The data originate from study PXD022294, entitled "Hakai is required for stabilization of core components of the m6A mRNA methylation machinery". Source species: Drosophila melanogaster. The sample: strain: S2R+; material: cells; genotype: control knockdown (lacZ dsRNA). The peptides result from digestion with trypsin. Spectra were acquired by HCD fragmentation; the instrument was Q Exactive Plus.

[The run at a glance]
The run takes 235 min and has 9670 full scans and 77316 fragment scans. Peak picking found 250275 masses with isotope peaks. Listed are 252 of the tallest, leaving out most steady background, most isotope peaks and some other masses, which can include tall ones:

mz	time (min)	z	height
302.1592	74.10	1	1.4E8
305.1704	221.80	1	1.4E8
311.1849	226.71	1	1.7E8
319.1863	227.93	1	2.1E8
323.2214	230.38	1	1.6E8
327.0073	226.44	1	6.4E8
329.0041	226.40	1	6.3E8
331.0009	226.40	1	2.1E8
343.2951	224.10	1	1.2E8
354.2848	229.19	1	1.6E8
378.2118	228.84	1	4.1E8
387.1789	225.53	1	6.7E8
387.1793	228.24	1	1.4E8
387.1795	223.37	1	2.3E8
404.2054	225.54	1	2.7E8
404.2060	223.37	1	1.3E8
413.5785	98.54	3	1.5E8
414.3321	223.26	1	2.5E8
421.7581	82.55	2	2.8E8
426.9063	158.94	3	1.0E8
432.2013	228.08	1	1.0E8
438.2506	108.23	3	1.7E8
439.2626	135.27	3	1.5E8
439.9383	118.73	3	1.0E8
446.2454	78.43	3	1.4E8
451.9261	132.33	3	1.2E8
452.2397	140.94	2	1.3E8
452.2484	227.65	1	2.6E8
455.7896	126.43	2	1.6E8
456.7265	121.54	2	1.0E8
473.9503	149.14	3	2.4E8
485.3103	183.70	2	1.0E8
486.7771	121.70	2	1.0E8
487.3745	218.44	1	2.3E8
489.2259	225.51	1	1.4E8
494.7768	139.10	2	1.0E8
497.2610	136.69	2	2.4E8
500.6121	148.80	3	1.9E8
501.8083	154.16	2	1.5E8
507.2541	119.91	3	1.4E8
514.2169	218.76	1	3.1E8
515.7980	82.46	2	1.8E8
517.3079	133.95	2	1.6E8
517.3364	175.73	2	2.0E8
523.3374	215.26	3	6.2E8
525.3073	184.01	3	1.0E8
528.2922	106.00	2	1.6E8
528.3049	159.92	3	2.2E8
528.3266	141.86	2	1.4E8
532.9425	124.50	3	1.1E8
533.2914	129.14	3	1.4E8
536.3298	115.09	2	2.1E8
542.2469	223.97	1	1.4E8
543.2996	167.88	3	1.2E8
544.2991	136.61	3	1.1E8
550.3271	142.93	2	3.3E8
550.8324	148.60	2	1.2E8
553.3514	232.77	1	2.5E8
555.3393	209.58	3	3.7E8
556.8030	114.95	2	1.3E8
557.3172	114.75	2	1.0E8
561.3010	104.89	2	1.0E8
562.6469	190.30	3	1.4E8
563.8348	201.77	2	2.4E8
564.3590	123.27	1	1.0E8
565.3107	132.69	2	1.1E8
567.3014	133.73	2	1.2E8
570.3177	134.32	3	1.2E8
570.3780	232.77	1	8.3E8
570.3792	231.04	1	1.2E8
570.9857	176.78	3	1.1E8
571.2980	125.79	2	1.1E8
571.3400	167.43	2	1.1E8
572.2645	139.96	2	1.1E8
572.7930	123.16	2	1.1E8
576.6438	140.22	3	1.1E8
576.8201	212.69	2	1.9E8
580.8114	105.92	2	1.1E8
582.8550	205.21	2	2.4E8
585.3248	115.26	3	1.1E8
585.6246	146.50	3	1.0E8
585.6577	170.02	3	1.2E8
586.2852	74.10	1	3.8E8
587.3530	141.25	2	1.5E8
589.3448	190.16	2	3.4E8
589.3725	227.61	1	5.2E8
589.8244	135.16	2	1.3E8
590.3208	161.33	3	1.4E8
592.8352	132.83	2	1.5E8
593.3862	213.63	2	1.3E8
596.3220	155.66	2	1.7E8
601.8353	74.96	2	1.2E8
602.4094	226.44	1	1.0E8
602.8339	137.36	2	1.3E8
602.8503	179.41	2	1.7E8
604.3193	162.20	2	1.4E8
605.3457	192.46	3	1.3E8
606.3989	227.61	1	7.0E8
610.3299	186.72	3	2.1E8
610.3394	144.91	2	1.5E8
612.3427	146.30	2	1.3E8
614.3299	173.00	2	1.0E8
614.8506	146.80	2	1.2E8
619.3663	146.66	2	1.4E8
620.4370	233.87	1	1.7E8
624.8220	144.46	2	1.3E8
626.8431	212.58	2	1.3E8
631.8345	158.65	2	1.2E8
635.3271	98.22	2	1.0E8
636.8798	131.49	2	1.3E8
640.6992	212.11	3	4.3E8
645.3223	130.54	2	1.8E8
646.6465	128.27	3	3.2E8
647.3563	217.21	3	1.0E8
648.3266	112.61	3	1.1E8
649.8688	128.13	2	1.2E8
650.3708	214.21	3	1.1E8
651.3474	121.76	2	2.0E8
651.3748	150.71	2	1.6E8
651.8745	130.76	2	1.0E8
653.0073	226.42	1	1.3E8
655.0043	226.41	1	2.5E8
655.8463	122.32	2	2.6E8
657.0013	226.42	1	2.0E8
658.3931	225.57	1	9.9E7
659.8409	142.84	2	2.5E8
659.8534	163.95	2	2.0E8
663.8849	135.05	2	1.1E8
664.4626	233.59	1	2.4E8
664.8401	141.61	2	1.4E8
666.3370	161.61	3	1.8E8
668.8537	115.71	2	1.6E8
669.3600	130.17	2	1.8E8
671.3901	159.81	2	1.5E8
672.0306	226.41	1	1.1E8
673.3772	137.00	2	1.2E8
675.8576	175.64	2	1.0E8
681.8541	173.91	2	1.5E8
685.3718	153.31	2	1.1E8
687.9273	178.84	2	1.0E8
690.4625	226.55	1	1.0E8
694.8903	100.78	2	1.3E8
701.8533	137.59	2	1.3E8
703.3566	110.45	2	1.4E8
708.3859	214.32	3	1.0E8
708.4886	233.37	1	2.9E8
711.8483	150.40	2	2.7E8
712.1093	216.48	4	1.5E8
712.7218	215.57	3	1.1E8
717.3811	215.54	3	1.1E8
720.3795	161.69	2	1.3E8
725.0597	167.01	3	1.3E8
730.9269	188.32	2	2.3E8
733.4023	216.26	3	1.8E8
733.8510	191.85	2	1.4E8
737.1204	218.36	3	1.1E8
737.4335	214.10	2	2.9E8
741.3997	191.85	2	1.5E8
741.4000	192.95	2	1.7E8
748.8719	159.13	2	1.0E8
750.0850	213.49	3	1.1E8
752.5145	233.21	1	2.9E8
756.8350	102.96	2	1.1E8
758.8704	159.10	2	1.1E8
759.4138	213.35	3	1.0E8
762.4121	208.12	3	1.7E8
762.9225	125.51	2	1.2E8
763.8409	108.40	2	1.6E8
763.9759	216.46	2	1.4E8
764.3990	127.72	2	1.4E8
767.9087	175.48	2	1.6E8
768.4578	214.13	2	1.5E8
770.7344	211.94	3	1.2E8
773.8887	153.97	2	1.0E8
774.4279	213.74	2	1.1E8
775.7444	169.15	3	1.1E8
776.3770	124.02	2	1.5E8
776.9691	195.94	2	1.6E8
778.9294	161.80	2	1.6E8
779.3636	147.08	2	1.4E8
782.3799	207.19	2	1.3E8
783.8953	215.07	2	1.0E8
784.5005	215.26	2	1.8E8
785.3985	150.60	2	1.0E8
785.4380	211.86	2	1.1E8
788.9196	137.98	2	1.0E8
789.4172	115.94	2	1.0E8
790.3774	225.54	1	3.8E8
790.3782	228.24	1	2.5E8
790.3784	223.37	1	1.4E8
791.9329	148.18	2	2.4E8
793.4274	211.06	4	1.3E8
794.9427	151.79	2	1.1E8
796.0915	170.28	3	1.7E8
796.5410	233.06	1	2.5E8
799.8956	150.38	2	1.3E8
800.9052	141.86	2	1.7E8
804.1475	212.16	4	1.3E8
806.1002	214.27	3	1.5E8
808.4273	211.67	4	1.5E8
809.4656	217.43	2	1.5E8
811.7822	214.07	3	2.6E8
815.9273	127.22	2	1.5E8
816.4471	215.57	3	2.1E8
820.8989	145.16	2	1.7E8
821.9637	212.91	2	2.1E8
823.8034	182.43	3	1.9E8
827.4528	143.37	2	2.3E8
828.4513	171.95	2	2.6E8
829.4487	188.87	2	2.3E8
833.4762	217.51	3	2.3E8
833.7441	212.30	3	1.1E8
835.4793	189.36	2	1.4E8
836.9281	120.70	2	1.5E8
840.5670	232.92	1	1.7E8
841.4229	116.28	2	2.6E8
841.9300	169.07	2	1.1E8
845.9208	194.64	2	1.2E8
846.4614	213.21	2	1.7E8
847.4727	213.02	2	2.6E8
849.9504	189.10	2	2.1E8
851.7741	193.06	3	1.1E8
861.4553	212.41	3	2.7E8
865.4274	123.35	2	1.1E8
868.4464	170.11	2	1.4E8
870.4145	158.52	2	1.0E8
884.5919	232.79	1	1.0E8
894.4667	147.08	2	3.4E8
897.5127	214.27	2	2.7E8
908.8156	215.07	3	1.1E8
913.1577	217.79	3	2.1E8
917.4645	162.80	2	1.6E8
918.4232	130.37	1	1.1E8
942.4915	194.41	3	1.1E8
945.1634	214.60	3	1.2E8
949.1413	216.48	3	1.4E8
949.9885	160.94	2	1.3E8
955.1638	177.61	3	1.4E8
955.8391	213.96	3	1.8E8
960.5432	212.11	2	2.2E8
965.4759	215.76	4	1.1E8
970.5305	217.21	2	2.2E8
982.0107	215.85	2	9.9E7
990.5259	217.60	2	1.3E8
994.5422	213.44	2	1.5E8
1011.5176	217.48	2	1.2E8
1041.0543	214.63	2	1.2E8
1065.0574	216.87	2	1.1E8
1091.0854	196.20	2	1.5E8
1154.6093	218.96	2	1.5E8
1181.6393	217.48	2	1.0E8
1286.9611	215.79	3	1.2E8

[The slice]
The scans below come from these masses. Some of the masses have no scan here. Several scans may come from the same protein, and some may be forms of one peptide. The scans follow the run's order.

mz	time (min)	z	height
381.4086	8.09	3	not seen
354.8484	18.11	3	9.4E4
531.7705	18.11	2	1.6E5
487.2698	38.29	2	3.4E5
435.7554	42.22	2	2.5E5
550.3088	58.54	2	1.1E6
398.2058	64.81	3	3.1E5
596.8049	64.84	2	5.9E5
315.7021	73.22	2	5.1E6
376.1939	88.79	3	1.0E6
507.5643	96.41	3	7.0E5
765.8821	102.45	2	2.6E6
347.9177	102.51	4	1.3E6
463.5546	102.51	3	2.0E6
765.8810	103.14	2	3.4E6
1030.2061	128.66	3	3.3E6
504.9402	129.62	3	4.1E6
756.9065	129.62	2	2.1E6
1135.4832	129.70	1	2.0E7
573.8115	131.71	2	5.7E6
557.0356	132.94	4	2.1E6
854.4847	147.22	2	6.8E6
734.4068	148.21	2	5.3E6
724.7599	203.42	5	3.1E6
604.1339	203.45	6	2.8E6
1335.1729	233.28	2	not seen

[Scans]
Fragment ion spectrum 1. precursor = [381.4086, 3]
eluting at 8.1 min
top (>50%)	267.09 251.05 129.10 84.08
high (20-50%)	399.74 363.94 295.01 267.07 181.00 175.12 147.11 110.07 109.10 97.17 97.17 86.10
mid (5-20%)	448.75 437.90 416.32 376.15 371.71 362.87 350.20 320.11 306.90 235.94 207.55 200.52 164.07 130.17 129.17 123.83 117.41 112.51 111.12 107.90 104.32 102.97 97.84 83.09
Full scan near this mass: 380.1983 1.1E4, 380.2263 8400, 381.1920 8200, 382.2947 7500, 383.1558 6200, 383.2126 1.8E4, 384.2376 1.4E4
Annotated peaks: -
Suggested sequence: no confident match

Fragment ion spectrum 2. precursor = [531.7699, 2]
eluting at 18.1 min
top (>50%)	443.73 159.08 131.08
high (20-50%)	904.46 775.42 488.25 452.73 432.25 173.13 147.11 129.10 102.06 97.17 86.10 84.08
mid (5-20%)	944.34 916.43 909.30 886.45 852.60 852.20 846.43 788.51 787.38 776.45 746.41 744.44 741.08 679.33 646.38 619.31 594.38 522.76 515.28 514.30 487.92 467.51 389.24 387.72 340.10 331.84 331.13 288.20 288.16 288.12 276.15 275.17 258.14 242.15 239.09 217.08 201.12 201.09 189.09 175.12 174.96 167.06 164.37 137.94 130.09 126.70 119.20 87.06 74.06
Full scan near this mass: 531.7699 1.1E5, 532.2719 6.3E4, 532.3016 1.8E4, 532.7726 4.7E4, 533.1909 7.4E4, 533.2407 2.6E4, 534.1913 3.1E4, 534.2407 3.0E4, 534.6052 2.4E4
Annotated peaks: [(147.11, "y1"), (276.15, "y2"), (389.24, "y3"), (646.38, "y5"), (775.42, "y6"), (201.09, "b2"), (288.12, "b3"), (787.38, "b7"), (916.43, "b8"), (129.10, "y1-H2O"), (130.09, "y1-NH3"), (258.14, "y2-H2O"), (102.06, "a1"), (522.76, "prec-H2O^2"), (84.08, "K-NH3 immonium"), (86.10, "L/I immonium")]
Suggested sequence: EASEKELEK (90%)
Source protein: Phosphatidylinositol 5-phosphate 4-kinase, isoform A (PIP4K, Q8SXX1)

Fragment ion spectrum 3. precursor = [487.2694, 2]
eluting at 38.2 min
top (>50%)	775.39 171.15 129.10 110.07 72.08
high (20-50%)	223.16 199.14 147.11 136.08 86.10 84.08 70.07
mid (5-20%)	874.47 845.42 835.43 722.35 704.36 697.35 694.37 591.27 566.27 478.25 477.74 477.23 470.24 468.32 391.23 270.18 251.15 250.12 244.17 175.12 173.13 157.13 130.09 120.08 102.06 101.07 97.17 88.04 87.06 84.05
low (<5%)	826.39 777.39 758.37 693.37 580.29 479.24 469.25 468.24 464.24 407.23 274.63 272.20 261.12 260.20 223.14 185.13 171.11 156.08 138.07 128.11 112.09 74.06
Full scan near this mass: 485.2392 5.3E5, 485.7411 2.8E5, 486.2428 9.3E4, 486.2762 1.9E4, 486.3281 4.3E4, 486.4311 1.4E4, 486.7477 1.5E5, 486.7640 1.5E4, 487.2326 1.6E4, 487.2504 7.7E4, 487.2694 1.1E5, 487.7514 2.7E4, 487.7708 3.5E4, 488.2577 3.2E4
Annotated peaks: [(147.11, "y1"), (477.23, "y4"), (591.27, "y5"), (704.36, "y6"), (775.39, "y7"), (874.47, "y8"), (199.14, "b2"), (270.18, "b3"), (129.10, "y1-H2O"), (130.09, "y1-NH3"), (758.37, "y7-NH3"), (171.15, "a2"), (157.13, "internal AI-CO"), (171.11, "internal VA"), (185.13, "internal AI"), (72.08, "V immonium"), (84.05, "E-H2O immonium"), (84.08, "K-NH3 immonium"), (86.10, "L/I immonium"), (87.06, "N immonium"), (102.06, "E immonium")]
Suggested sequence: VVAINENSK (99%)
Source protein: Pre-mRNA cleavage complex 2 protein Pcf11 (Pcf11, A1Z9W4)

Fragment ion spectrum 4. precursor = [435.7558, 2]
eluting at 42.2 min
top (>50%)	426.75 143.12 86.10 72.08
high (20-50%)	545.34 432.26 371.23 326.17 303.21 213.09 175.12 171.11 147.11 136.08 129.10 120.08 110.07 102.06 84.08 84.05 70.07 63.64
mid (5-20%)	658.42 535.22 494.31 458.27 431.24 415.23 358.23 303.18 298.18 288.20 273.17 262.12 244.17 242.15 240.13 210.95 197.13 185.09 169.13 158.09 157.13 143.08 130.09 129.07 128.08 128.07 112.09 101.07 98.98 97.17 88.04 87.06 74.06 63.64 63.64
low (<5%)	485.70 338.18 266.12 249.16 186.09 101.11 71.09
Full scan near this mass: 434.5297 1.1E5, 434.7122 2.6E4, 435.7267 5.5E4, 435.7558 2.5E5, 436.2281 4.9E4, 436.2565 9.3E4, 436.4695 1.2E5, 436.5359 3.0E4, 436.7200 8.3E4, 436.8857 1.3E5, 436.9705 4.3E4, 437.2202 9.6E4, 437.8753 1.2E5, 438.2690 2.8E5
Annotated peaks: -
Suggested sequence: unknown

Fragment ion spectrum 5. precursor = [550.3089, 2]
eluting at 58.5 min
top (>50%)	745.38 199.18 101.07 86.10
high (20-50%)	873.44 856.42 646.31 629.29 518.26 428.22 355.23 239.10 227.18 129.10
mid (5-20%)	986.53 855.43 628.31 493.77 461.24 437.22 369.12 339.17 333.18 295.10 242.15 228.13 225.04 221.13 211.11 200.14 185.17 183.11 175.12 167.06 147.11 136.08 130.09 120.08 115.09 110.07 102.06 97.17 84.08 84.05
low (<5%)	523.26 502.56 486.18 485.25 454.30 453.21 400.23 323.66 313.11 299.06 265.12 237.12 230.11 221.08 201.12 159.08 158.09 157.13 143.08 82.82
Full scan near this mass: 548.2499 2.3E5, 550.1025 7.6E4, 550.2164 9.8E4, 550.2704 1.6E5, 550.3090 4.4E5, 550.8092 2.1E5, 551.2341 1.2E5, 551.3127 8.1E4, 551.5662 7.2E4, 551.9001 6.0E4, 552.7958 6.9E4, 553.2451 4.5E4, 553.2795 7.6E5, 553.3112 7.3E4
Annotated peaks: [(147.11, "y1"), (333.18, "y3"), (461.24, "y5"), (518.26, "y6"), (646.31, "y7"), (323.66, "y7^2"), (745.38, "y8"), (873.44, "y9"), (437.22, "y9^2"), (986.53, "y10"), (493.77, "y10^2"), (227.18, "b2"), (355.23, "b3"), (454.30, "b4"), (129.10, "y1-H2O"), (130.09, "y1-NH3"), (628.31, "y7-H2O"), (629.29, "y7-NH3"), (855.43, "y9-H2O"), (856.42, "y9-NH3"), (428.22, "y9-H2O^2"), (485.25, "y10-NH3^2"), (199.18, "a2"), (200.14, "internal QV-CO"), (228.13, "internal QV"), (242.15, "internal LQ"), (84.05, "E-H2O immonium"), (84.08, "K-NH3 immonium"), (86.10, "L/I immonium"), (101.07, "Q immonium"), (102.06, "E immonium")]
Suggested sequence: LLQVQGGAGEK (99%)
Source protein: Pre-mRNA cleavage complex 2 protein Pcf11 (Pcf11, A1Z9W4)

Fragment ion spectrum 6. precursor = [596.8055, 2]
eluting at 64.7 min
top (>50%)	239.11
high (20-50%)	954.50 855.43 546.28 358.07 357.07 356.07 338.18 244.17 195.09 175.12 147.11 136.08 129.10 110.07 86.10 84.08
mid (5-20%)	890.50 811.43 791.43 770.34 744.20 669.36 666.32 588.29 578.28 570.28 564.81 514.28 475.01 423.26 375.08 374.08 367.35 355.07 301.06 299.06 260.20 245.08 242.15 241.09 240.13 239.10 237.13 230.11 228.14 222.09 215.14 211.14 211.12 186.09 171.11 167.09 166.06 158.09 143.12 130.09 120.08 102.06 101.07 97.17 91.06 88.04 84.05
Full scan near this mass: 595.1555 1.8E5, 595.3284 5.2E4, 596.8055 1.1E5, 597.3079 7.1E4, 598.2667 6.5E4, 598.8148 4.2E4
Annotated peaks: [(147.11, "y1"), (260.20, "y2"), (423.26, "y3"), (669.36, "y5"), (855.43, "y7"), (954.50, "y8"), (546.28, "y9^2"), (239.11, "b2"), (338.18, "b3"), (770.34, "b7"), (129.10, "y1-H2O"), (130.09, "y1-NH3"), (791.43, "y7-CH4SO"), (890.50, "y8-CH4SO"), (514.28, "y9-CH4SO^2"), (211.12, "a2"), (564.81, "prec-CH4SO^2"), (588.29, "prec-NH3^2"), (143.12, "internal VA-CO"), (171.11, "internal VA"), (237.13, "internal HV"), (84.08, "K-NH3 immonium"), (86.10, "L/I immonium"), (88.04, "D immonium"), (110.07, "H immonium"), (136.08, "Y immonium")]
Suggested sequence: THVADM(ox)VYIK (99%)
Source protein: Pre-mRNA cleavage complex 2 protein Pcf11 (Pcf11, A1Z9W4)

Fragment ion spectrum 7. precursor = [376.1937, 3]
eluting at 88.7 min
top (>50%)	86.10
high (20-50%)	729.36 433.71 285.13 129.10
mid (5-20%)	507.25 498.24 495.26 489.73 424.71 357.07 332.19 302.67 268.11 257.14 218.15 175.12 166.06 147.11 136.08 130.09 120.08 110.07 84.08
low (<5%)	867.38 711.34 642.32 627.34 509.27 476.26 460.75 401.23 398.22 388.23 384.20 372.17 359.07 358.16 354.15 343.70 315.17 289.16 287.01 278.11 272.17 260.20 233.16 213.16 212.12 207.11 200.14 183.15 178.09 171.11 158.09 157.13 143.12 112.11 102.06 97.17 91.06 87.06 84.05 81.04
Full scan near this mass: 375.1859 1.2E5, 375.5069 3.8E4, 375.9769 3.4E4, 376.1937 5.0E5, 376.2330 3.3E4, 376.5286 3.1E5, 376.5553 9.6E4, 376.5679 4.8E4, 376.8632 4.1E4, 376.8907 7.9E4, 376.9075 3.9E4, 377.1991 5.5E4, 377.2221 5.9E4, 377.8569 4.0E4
Annotated peaks: [(147.11, "y1"), (218.15, "y2"), (332.19, "y3"), (495.26, "y4"), (642.32, "y5"), (729.36, "y6"), (433.71, "y7^2"), (507.25, "y8^2"), (398.22, "b3"), (129.10, "y1-H2O"), (130.09, "y1-NH3"), (200.14, "y2-H2O"), (315.17, "y3-NH3"), (711.34, "y6-H2O"), (424.71, "y7-H2O^2"), (498.24, "y8-H2O^2"), (233.16, "a2"), (257.14, "internal FH-CO"), (278.11, "internal YN"), (285.13, "internal FH"), (354.15, "internal FHS-H2O"), (372.17, "internal FHS"), (84.08, "K-NH3 immonium"), (86.10, "L/I immonium"), (87.06, "N immonium"), (110.07, "H immonium"), (120.08, "F immonium"), (136.08, "Y immonium")]
Suggested sequence: LFHSFYNAK (99%)
Source protein: alpha-1,2-Mannosidase (Edem2, Q8MS36)

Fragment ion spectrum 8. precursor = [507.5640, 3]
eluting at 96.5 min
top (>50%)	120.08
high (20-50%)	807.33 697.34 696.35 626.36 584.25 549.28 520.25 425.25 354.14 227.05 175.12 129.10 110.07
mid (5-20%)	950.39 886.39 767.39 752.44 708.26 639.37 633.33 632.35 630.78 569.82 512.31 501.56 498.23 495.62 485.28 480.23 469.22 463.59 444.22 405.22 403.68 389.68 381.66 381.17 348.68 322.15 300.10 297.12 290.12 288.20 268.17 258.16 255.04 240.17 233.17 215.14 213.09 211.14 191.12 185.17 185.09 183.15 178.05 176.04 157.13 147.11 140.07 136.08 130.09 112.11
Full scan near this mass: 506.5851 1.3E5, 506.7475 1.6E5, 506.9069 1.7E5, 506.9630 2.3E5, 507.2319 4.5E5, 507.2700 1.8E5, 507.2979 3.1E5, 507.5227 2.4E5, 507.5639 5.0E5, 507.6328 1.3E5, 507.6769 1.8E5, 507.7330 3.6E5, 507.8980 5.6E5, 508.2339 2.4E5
Annotated peaks: [(175.12, "y1"), (322.15, "y2"), (469.22, "y3"), (584.25, "y4"), (697.34, "y5"), (258.16, "y2-CH4SO"), (405.22, "y3-CH4SO"), (520.25, "y4-CH4SO"), (633.33, "y5-CH4SO"), (213.09, "b2-NH3"), (297.12, "b5-H2O^2"), (708.26, "b6-NH3"), (354.14, "b6-H2O^2"), (807.33, "b7-NH3"), (403.68, "b7-H2O^2"), (501.56, "prec-H2O^3"), (110.07, "H immonium"), (120.08, "F immonium")]
Suggested sequence: QTDEHNVLDFM(ox)R (90%)
Source protein: alpha-1,2-Mannosidase (Edem2, Q8MS36)

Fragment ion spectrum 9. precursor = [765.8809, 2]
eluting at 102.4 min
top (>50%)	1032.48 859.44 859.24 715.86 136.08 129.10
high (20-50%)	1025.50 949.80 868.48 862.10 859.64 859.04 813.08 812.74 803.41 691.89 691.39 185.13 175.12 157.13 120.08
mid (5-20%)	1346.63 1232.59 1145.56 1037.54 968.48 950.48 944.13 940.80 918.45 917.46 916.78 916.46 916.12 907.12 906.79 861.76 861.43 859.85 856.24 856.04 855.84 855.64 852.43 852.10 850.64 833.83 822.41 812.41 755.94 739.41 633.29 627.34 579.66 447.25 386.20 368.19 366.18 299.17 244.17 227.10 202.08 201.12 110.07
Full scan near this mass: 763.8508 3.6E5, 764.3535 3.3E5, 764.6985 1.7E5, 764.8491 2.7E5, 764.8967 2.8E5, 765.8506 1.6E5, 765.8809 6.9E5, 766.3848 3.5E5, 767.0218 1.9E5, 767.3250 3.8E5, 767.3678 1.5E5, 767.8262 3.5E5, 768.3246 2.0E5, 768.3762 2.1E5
Annotated peaks: [(175.12, "y1"), (803.41, "y7"), (1032.48, "y9"), (1145.56, "y10"), (1232.59, "y11"), (1346.63, "y12"), (185.13, "b2"), (299.17, "b3"), (386.20, "b4"), (739.41, "y7-CH4SO"), (968.48, "y9-CH4SO"), (368.19, "b4-H2O"), (157.13, "a2")]
Suggested sequence: AINSLDNPM(ox)ADVVR (99%)
Source protein: Pre-mRNA cleavage complex 2 protein Pcf11 (Pcf11, A1Z9W4)

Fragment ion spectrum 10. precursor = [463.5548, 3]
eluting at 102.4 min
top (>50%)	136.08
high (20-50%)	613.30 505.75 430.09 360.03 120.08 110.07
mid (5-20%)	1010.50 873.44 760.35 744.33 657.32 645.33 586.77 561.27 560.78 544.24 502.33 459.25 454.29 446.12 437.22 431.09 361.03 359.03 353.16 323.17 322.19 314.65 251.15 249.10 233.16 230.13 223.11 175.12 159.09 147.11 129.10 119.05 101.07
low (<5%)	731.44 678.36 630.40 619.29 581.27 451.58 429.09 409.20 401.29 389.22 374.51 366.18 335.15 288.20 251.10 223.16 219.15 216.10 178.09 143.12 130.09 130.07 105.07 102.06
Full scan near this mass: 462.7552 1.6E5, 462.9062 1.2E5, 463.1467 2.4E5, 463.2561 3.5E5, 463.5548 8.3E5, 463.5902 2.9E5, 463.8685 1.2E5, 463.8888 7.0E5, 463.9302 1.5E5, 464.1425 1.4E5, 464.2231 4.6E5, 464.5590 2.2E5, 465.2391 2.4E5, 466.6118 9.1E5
Annotated peaks: [(175.12, "y1"), (322.19, "y2"), (459.25, "y3"), (230.13, "y3^2"), (645.33, "y4"), (323.17, "y4^2"), (760.35, "y5"), (873.44, "y6"), (437.22, "y6^2"), (1010.50, "y7"), (505.75, "y7^2"), (613.30, "y9^2"), (409.20, "y9^3"), (251.10, "b2"), (744.33, "b6"), (314.65, "y4-NH3^2"), (560.78, "y8-H2O^2"), (561.27, "y8-NH3^2"), (223.11, "a2"), (216.10, "internal SQ"), (223.16, "internal HL-CO"), (251.15, "internal HL"), (335.15, "internal SQH-H2O"), (353.16, "internal SQH"), (366.18, "internal HLD"), (101.07, "Q immonium"), (110.07, "H immonium"), (120.08, "F immonium"), (136.08, "Y immonium"), (159.09, "W immonium")]
Suggested sequence: YSQHLDWHFR (99%)
Source protein: Pre-mRNA cleavage complex 2 protein Pcf11 (Pcf11, A1Z9W4)
Probable co-eluting peptide: REEELTQTLLR, charge 3, m/z 463.26; its peaks: y2 288.20, y3 401.29, y4 502.33, b4 544.24, y5 630.40, b5 657.32, y6 731.44

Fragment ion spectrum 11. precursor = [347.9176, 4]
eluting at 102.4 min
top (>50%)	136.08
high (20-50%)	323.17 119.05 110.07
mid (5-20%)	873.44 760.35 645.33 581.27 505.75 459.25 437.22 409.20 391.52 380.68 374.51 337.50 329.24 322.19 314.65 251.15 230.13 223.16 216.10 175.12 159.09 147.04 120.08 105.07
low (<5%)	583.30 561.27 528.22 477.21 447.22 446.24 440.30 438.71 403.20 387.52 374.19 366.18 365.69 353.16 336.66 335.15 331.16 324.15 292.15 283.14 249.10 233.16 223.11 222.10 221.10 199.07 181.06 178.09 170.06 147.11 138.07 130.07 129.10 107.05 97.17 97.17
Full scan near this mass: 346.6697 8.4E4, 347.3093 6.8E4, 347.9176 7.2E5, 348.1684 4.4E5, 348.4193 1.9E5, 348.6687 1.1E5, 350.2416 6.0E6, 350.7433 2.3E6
Same neutral mass as scan 10, in a different charge state and at about the same time. Shared peaks include scan 10's y3^2, y4, y4^2, y5, y6, y6^2, y7^2 and y9^3.
Annotated peaks: [(175.12, "y1"), (322.19, "y2"), (459.25, "y3"), (230.13, "y3^2"), (645.33, "y4"), (323.17, "y4^2"), (760.35, "y5"), (380.68, "y5^2"), (873.44, "y6"), (437.22, "y6^2"), (505.75, "y7^2"), (337.50, "y7^3"), (409.20, "y9^3"), (314.65, "y4-NH3^2"), (561.27, "y8-NH3^2"), (223.11, "a2"), (216.10, "internal SQ"), (223.16, "internal HL-CO"), (251.15, "internal HL"), (324.15, "internal WH"), (335.15, "internal SQH-H2O"), (353.16, "internal SQH"), (366.18, "internal HLD"), (110.07, "H immonium"), (120.08, "F immonium"), (136.08, "Y immonium"), (159.09, "W immonium")]
Suggested sequence: YSQHLDWHFR (99%)
Source protein: Pre-mRNA cleavage complex 2 protein Pcf11 (Pcf11, A1Z9W4)

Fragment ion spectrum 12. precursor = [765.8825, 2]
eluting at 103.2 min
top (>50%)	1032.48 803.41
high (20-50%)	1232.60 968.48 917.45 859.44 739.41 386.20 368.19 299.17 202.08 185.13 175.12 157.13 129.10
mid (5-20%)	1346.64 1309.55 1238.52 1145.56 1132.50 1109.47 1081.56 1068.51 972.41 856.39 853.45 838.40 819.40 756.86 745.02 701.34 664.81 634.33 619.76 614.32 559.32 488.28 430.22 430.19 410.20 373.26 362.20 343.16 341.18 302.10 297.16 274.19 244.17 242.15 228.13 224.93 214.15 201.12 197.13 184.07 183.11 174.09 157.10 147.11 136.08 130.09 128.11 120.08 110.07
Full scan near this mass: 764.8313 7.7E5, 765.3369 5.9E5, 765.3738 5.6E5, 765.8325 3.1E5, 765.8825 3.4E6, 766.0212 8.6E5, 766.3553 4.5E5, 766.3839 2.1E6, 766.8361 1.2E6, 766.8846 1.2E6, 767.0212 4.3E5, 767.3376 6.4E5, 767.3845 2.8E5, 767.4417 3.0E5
Same precursor as scan 9. Recurring here: scan 9's b3, b4, y1, y7, y9, y10, y11 and y12.
Annotated peaks: [(175.12, "y1"), (274.19, "y2"), (373.26, "y3"), (488.28, "y4"), (559.32, "y5"), (803.41, "y7"), (917.45, "y8"), (1032.48, "y9"), (1145.56, "y10"), (1232.60, "y11"), (1346.64, "y12"), (185.13, "b2"), (299.17, "b3"), (386.20, "b4"), (614.32, "b6"), (739.41, "y7-CH4SO"), (853.45, "y8-CH4SO"), (968.48, "y9-CH4SO"), (1081.56, "y10-CH4SO"), (664.81, "y12-H2O^2"), (368.19, "b4-H2O"), (157.13, "a2"), (174.09, "internal NS-CO"), (183.11, "internal SL-H2O"), (184.07, "internal NS-H2O"), (201.12, "internal SL"), (202.08, "internal NS"), (228.13, "internal IN"), (343.16, "internal LDN"), (430.19, "internal NSLD")]
Suggested sequence: AINSLDNPM(ox)ADVVR (99%)
Source protein: Pre-mRNA cleavage complex 2 protein Pcf11 (Pcf11, A1Z9W4)
Probable co-eluting peptide: IQLEEHDDEEAQPQATTWR, charge 3, m/z 766.02; its peaks: b2 242.15, y5 634.33, y7 859.44, b9 1109.47, b10 1238.52, b11 1309.55

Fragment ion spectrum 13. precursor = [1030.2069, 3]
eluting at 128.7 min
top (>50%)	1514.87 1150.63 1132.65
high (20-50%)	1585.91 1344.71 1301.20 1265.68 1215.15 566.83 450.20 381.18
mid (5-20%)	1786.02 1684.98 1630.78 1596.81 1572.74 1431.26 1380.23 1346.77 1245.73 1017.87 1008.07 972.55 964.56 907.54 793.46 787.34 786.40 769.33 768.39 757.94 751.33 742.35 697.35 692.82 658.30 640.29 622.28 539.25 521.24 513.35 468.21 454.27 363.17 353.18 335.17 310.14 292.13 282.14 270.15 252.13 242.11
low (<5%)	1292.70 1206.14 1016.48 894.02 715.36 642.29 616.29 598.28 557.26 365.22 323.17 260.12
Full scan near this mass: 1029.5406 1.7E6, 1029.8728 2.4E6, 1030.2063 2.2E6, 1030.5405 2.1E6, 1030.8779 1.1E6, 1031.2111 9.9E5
Annotated peaks: [(513.35, "y4"), (907.54, "y8"), (454.27, "y8^2"), (964.56, "y9"), (1132.65, "y11"), (566.83, "y11^2"), (1245.73, "y12"), (1346.77, "y13"), (1514.87, "y15"), (757.94, "y15^2"), (1585.91, "y16"), (793.46, "y16^2"), (1684.98, "y17"), (1786.02, "y18"), (972.55, "y20^2"), (1008.07, "y21^2"), (1150.63, "y24^2"), (1215.15, "y25^2"), (1265.68, "y26^2"), (1301.20, "y27^2"), (1344.71, "y28^2"), (1380.23, "y29^2"), (557.26, "b6"), (658.30, "b7"), (787.34, "b8"), (1572.74, "b17"), (1206.14, "y25-H2O^2"), (1292.70, "y27-NH3^2"), (310.14, "b3-H2O"), (381.18, "b4-H2O"), (468.21, "b5-H2O"), (539.25, "b6-H2O"), (640.29, "b7-H2O"), (769.33, "b8-H2O"), (242.11, "internal TAS-H2O"), (252.13, "internal GPP"), (260.12, "internal TAS"), (270.15, "internal PTA"), (323.17, "internal PAGP")]
Suggested sequence: EPTASATEPSTASATVAPATLPAGPPAEPIKR at M+2 (99%)
Source protein: Pre-mRNA cleavage complex 2 protein Pcf11 (Pcf11, A1Z9W4)

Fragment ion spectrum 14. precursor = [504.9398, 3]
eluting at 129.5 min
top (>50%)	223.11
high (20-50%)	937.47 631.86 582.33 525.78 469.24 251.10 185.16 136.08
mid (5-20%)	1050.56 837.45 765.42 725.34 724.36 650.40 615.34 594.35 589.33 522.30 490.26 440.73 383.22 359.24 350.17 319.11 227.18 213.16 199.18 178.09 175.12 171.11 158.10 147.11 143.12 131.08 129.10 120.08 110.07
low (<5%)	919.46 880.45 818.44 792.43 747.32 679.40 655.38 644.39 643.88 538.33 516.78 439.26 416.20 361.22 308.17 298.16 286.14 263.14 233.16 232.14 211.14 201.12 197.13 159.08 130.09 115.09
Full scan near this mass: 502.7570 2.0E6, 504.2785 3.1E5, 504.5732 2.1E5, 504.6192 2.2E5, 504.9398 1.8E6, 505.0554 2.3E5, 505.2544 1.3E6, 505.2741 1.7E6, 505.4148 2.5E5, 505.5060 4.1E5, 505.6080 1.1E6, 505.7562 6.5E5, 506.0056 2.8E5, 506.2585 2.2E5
Annotated peaks: [(175.12, "y1"), (359.24, "y3"), (522.30, "y4"), (650.40, "y5"), (765.42, "y6"), (383.22, "y6^2"), (880.45, "y7"), (440.73, "y7^2"), (937.47, "y8"), (469.24, "y8^2"), (1050.56, "y9"), (525.78, "y9^2"), (582.33, "y10^2"), (631.86, "y11^2"), (251.10, "b2"), (350.17, "b3"), (919.46, "y8-H2O"), (516.78, "y9-H2O^2"), (223.11, "a2"), (143.12, "internal LG-CO"), (171.11, "internal LG"), (185.16, "internal VL-CO"), (199.18, "internal LL-CO"), (213.16, "internal VL"), (227.18, "internal LL"), (263.14, "internal YV"), (286.14, "internal LGD"), (136.08, "Y immonium")]
Suggested sequence: SYVLLGDDKYLAR (99%)
Source protein: alpha-1,2-Mannosidase (Edem2, Q8MS36)

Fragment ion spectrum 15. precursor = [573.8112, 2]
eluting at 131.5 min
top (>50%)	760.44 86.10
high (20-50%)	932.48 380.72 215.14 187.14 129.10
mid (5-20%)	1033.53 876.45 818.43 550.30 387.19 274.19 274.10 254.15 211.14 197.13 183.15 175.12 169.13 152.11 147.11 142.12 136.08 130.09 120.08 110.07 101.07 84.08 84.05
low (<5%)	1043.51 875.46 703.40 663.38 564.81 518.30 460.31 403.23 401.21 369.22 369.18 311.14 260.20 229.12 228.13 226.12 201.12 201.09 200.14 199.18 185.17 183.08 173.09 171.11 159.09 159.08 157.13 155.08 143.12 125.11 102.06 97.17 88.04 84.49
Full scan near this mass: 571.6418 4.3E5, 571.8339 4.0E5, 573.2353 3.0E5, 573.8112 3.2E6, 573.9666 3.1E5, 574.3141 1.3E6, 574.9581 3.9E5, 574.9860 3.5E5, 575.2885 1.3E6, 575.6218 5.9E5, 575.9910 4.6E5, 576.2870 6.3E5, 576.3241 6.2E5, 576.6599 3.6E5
Annotated peaks: [(175.12, "y1"), (274.19, "y2"), (403.23, "y3"), (550.30, "y4"), (663.38, "y5"), (760.44, "y6"), (380.72, "y6^2"), (875.46, "y7"), (932.48, "y8"), (1033.53, "y9"), (215.14, "b2"), (387.19, "b4"), (197.13, "b2-H2O"), (254.15, "b3-H2O"), (369.18, "b4-H2O"), (187.14, "a2"), (564.81, "prec-H2O^2"), (159.08, "internal TG"), (183.15, "internal PI-CO"), (201.12, "internal EV-CO"), (211.14, "internal PI"), (229.12, "internal EV"), (274.10, "internal TGD"), (84.05, "E-H2O immonium"), (86.10, "L/I immonium"), (88.04, "D immonium"), (102.06, "E immonium"), (120.08, "F immonium")]
Suggested sequence: LTGDPIFEVR (99%)
Source protein: alpha-1,2-Mannosidase (Edem2, Q8MS36)

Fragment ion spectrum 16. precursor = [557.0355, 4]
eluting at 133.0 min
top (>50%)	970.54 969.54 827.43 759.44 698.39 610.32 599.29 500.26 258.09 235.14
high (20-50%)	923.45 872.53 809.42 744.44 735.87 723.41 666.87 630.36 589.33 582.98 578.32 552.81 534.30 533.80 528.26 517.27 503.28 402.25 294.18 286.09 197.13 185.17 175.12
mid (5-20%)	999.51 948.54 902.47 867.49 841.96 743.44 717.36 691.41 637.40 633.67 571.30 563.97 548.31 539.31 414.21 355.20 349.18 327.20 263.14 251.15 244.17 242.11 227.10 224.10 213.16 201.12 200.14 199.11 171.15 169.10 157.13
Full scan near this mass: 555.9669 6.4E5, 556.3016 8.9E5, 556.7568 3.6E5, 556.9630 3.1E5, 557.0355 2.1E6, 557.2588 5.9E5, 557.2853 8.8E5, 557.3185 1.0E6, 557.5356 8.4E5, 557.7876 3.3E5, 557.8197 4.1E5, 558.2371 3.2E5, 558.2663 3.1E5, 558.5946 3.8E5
Annotated peaks: [(503.28, "y8^2"), (552.81, "y9^2"), (610.32, "y10^2"), (666.87, "y11^2"), (723.41, "y12^2"), (563.97, "y14^3"), (582.98, "y15^3"), (263.14, "b2"), (200.14, "y2-H2O"), (201.12, "y2-NH3"), (578.32, "y10-CH4SO^2"), (691.41, "y12-CH4SO^2"), (235.14, "a2")]
Suggested sequence: YVSEGPM(ox)LLDVLM(ox)HRPHAK (90%)
Source protein: alpha-1,2-Mannosidase (Edem2, Q8MS36)
Probable co-eluting peptide: HLYNAPPELLDQVR, charge 3, m/z 555.63; its peaks: y1 175.12, b2 251.15, y3 402.25, b3 414.21, y4 517.27, b4 528.26, b5 599.29, y5 630.36, y6 743.44, y8 969.54

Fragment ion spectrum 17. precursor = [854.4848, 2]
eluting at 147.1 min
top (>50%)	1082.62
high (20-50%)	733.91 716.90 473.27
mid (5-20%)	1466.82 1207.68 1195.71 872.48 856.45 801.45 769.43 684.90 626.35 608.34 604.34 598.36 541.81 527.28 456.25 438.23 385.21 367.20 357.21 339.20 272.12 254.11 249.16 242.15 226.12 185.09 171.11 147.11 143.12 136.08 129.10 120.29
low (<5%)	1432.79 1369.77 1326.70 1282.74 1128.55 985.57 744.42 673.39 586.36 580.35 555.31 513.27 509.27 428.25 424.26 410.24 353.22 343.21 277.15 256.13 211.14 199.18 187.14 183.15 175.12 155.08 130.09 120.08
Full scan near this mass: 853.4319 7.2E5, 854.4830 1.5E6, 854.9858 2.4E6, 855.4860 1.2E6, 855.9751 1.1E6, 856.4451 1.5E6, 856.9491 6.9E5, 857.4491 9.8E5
Annotated peaks: [(147.11, "y1"), (473.27, "y5"), (586.36, "y6"), (673.39, "y7"), (744.42, "y8"), (801.45, "y9"), (872.48, "y10"), (985.57, "y11"), (1082.62, "y12"), (541.81, "y12^2"), (1195.71, "y13"), (598.36, "y13^2"), (1282.74, "y14"), (1369.77, "y15"), (1466.82, "y16"), (733.91, "y16^2"), (769.43, "y17^2"), (171.11, "b2"), (242.15, "b3"), (339.20, "b4"), (513.27, "b6"), (626.35, "b7"), (129.10, "y1-H2O"), (130.09, "y1-NH3"), (456.25, "y5-NH3"), (608.34, "b7-H2O"), (143.12, "a2"), (183.15, "internal LP-CO"), (185.09, "internal PS"), (211.14, "internal LP"), (254.11, "internal PSS-H2O"), (256.13, "internal APS"), (272.12, "internal PSS"), (385.21, "internal PSSL"), (410.24, "internal PLAGA")]
Suggested sequence: AVAPSSLPLAGASLPASAK (99%)
Source protein: Pre-mRNA cleavage complex 2 protein Pcf11 (Pcf11, A1Z9W4)

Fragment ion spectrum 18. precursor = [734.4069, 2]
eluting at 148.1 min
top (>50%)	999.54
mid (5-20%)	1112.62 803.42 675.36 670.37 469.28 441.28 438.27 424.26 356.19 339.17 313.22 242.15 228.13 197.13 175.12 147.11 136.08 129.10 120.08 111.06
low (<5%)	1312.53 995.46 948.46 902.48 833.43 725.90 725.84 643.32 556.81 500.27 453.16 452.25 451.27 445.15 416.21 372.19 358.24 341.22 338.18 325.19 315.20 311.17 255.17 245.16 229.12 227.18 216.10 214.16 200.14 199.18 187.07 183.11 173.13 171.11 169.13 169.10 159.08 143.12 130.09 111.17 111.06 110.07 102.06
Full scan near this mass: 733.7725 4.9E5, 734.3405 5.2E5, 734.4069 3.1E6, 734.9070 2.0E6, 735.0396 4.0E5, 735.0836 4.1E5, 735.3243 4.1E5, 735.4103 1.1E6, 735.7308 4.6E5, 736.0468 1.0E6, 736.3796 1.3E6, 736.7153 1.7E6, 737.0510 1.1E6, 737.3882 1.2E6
Annotated peaks: [(175.12, "y1"), (675.36, "y6"), (803.42, "y7"), (902.48, "y8"), (999.54, "y9"), (500.27, "y9^2"), (1112.62, "y10"), (556.81, "y10^2"), (228.13, "b3"), (356.19, "b4"), (469.28, "b5"), (338.18, "b4-H2O"), (339.17, "b4-NH3"), (451.27, "b5-H2O"), (452.25, "b5-NH3"), (200.14, "a3"), (441.28, "a5"), (725.90, "prec-NH3^2"), (143.12, "internal GI-CO"), (169.13, "internal PV-CO"), (171.11, "internal GI"), (197.13, "internal PV"), (214.16, "internal IQ-CO"), (242.15, "internal IQ"), (325.19, "internal PVQ"), (438.27, "internal QLPV"), (120.08, "F immonium")]
Suggested sequence: GGIQLPVQPQAGFR (99%)
Source protein: Pre-mRNA cleavage complex 2 protein Pcf11 (Pcf11, A1Z9W4)

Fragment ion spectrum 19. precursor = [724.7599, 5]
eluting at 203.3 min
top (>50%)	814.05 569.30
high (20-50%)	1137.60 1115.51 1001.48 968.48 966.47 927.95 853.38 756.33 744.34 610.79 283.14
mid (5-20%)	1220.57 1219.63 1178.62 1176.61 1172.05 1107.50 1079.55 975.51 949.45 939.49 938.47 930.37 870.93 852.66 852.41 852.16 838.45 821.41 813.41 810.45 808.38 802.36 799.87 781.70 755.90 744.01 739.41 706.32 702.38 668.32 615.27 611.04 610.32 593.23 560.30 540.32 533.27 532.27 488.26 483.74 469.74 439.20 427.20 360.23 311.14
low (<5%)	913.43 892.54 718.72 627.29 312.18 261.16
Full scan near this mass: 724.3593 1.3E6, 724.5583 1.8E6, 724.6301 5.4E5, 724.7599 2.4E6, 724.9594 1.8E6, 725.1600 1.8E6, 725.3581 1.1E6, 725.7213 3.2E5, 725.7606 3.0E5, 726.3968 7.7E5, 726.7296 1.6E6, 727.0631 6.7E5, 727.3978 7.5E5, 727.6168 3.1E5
Annotated peaks: [(312.18, "y2"), (838.45, "y7"), (975.51, "y8"), (488.26, "y8^2"), (1219.63, "y10"), (610.32, "y10^2"), (755.90, "y12^2"), (813.41, "y13^2"), (870.93, "y14^2"), (927.95, "y15^2"), (1001.48, "y16^2"), (1115.51, "y17^2"), (744.01, "y17^3"), (1172.05, "y18^2"), (781.70, "y18^3"), (1220.57, "y19^2"), (814.05, "y19^3"), (360.23, "b3"), (968.48, "b8"), (533.27, "b9^2"), (1178.62, "b10"), (261.16, "internal IF"), (439.20, "internal PLC(nem)"), (744.34, "y17^3 isotope")]
Suggested sequence: VIFIDHNEPLPLC(nem)FNDDYKPFHLDGQLHR at M+2 (99%)
Source protein: Pre-mRNA cleavage complex 2 protein Pcf11 (Pcf11, A1Z9W4)

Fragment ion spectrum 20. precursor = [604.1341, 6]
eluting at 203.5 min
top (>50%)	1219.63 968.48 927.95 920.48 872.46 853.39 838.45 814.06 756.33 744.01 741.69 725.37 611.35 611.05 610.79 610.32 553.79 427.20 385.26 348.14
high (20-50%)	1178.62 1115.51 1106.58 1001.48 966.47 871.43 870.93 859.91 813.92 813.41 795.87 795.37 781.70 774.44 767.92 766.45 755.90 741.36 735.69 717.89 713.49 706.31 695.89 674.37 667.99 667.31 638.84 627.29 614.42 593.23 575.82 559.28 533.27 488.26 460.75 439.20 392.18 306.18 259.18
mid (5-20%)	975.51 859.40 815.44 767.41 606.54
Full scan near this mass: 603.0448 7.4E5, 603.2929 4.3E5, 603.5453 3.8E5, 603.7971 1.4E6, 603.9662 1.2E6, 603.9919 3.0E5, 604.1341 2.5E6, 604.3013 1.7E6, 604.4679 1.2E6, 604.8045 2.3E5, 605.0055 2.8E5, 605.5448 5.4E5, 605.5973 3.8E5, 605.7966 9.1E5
Annotated peaks: [(725.37, "y6"), (838.45, "y7"), (975.51, "y8"), (488.26, "y8^2"), (1219.63, "y10"), (610.32, "y10^2"), (674.37, "y11^2"), (755.90, "y12^2"), (813.41, "y13^2"), (870.93, "y14^2"), (927.95, "y15^2"), (1001.48, "y16^2"), (667.99, "y16^3"), (1115.51, "y17^2"), (744.01, "y17^3"), (781.70, "y18^3"), (814.06, "y19^3"), (968.48, "b8"), (533.27, "b9^2"), (1178.62, "b10"), (439.20, "internal PLC(nem)"), (813.92, "y13^2 isotope"), (871.43, "y14^2 isotope")]
Suggested sequence: VIFIDHNEPLPLC(nem)FNDDYKPFHLDGQLHR at M+2 (99%)
Source protein: Pre-mRNA cleavage complex 2 protein Pcf11 (Pcf11, A1Z9W4)

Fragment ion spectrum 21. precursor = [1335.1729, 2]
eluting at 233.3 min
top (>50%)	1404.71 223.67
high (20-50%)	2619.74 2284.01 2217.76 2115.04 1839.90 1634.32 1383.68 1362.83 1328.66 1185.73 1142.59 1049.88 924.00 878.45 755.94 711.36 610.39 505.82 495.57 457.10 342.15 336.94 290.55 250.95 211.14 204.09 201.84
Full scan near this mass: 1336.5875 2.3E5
Annotated peaks: -
Suggested sequence: no confident match

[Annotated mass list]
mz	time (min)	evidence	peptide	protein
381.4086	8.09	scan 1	unlabelled	-
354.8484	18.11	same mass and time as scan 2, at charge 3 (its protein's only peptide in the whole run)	EASEKELEK	PIP4K (rests on one peptide)
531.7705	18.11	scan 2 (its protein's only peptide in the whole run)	EASEKELEK	PIP4K (rests on one peptide)
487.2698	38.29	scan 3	VVAINENSK	Pcf11
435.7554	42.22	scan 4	unlabelled	-
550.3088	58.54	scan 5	LLQVQGGAGEK	Pcf11
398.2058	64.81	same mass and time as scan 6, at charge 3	THVADM(ox)VYIK	Pcf11
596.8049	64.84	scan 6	THVADM(ox)VYIK	Pcf11
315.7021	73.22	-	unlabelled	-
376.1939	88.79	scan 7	LFHSFYNAK	Edem2
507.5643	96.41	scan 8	QTDEHNVLDFM(ox)R	Edem2
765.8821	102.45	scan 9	AINSLDNPM(ox)ADVVR	Pcf11
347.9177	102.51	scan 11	YSQHLDWHFR	Pcf11
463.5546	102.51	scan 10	YSQHLDWHFR	Pcf11
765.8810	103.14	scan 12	AINSLDNPM(ox)ADVVR	Pcf11
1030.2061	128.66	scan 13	EPTASATEPSTASATVAPATLPAGPPAEPIKR at M+2	Pcf11
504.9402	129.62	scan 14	SYVLLGDDKYLAR	Edem2
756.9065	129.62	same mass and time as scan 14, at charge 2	SYVLLGDDKYLAR	Edem2
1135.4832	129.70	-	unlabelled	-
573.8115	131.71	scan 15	LTGDPIFEVR	Edem2
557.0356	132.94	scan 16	YVSEGPM(ox)LLDVLM(ox)HRPHAK	Edem2
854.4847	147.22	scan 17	AVAPSSLPLAGASLPASAK	Pcf11
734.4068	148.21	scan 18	GGIQLPVQPQAGFR	Pcf11
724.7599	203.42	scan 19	VIFIDHNEPLPLC(nem)FNDDYKPFHLDGQLHR at M+2	Pcf11
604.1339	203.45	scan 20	VIFIDHNEPLPLC(nem)FNDDYKPFHLDGQLHR at M+2	Pcf11
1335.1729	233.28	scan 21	unlabelled	-

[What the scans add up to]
- Scans 3, 5, 6, 9, 10, 11, 12, 13, 17, 18, 19 and 20: 9 peptides of Pre-mRNA cleavage complex 2 protein Pcf11 (Pcf11, A1Z9W4). These scans cover residues 489-507, 665-675, 833-841, 949-962, 1002-1015, 1053-1081, 1222-1231, 1311-1342 and 1383-1392 of its 1953 residues.
- Scans 7, 8, 14, 15 and 16: 5 peptides of alpha-1,2-Mannosidase (Edem2, Q8MS36). These scans cover residues 238-247, 298-310, 321-339, 508-519 and 589-597 of its 801 residues.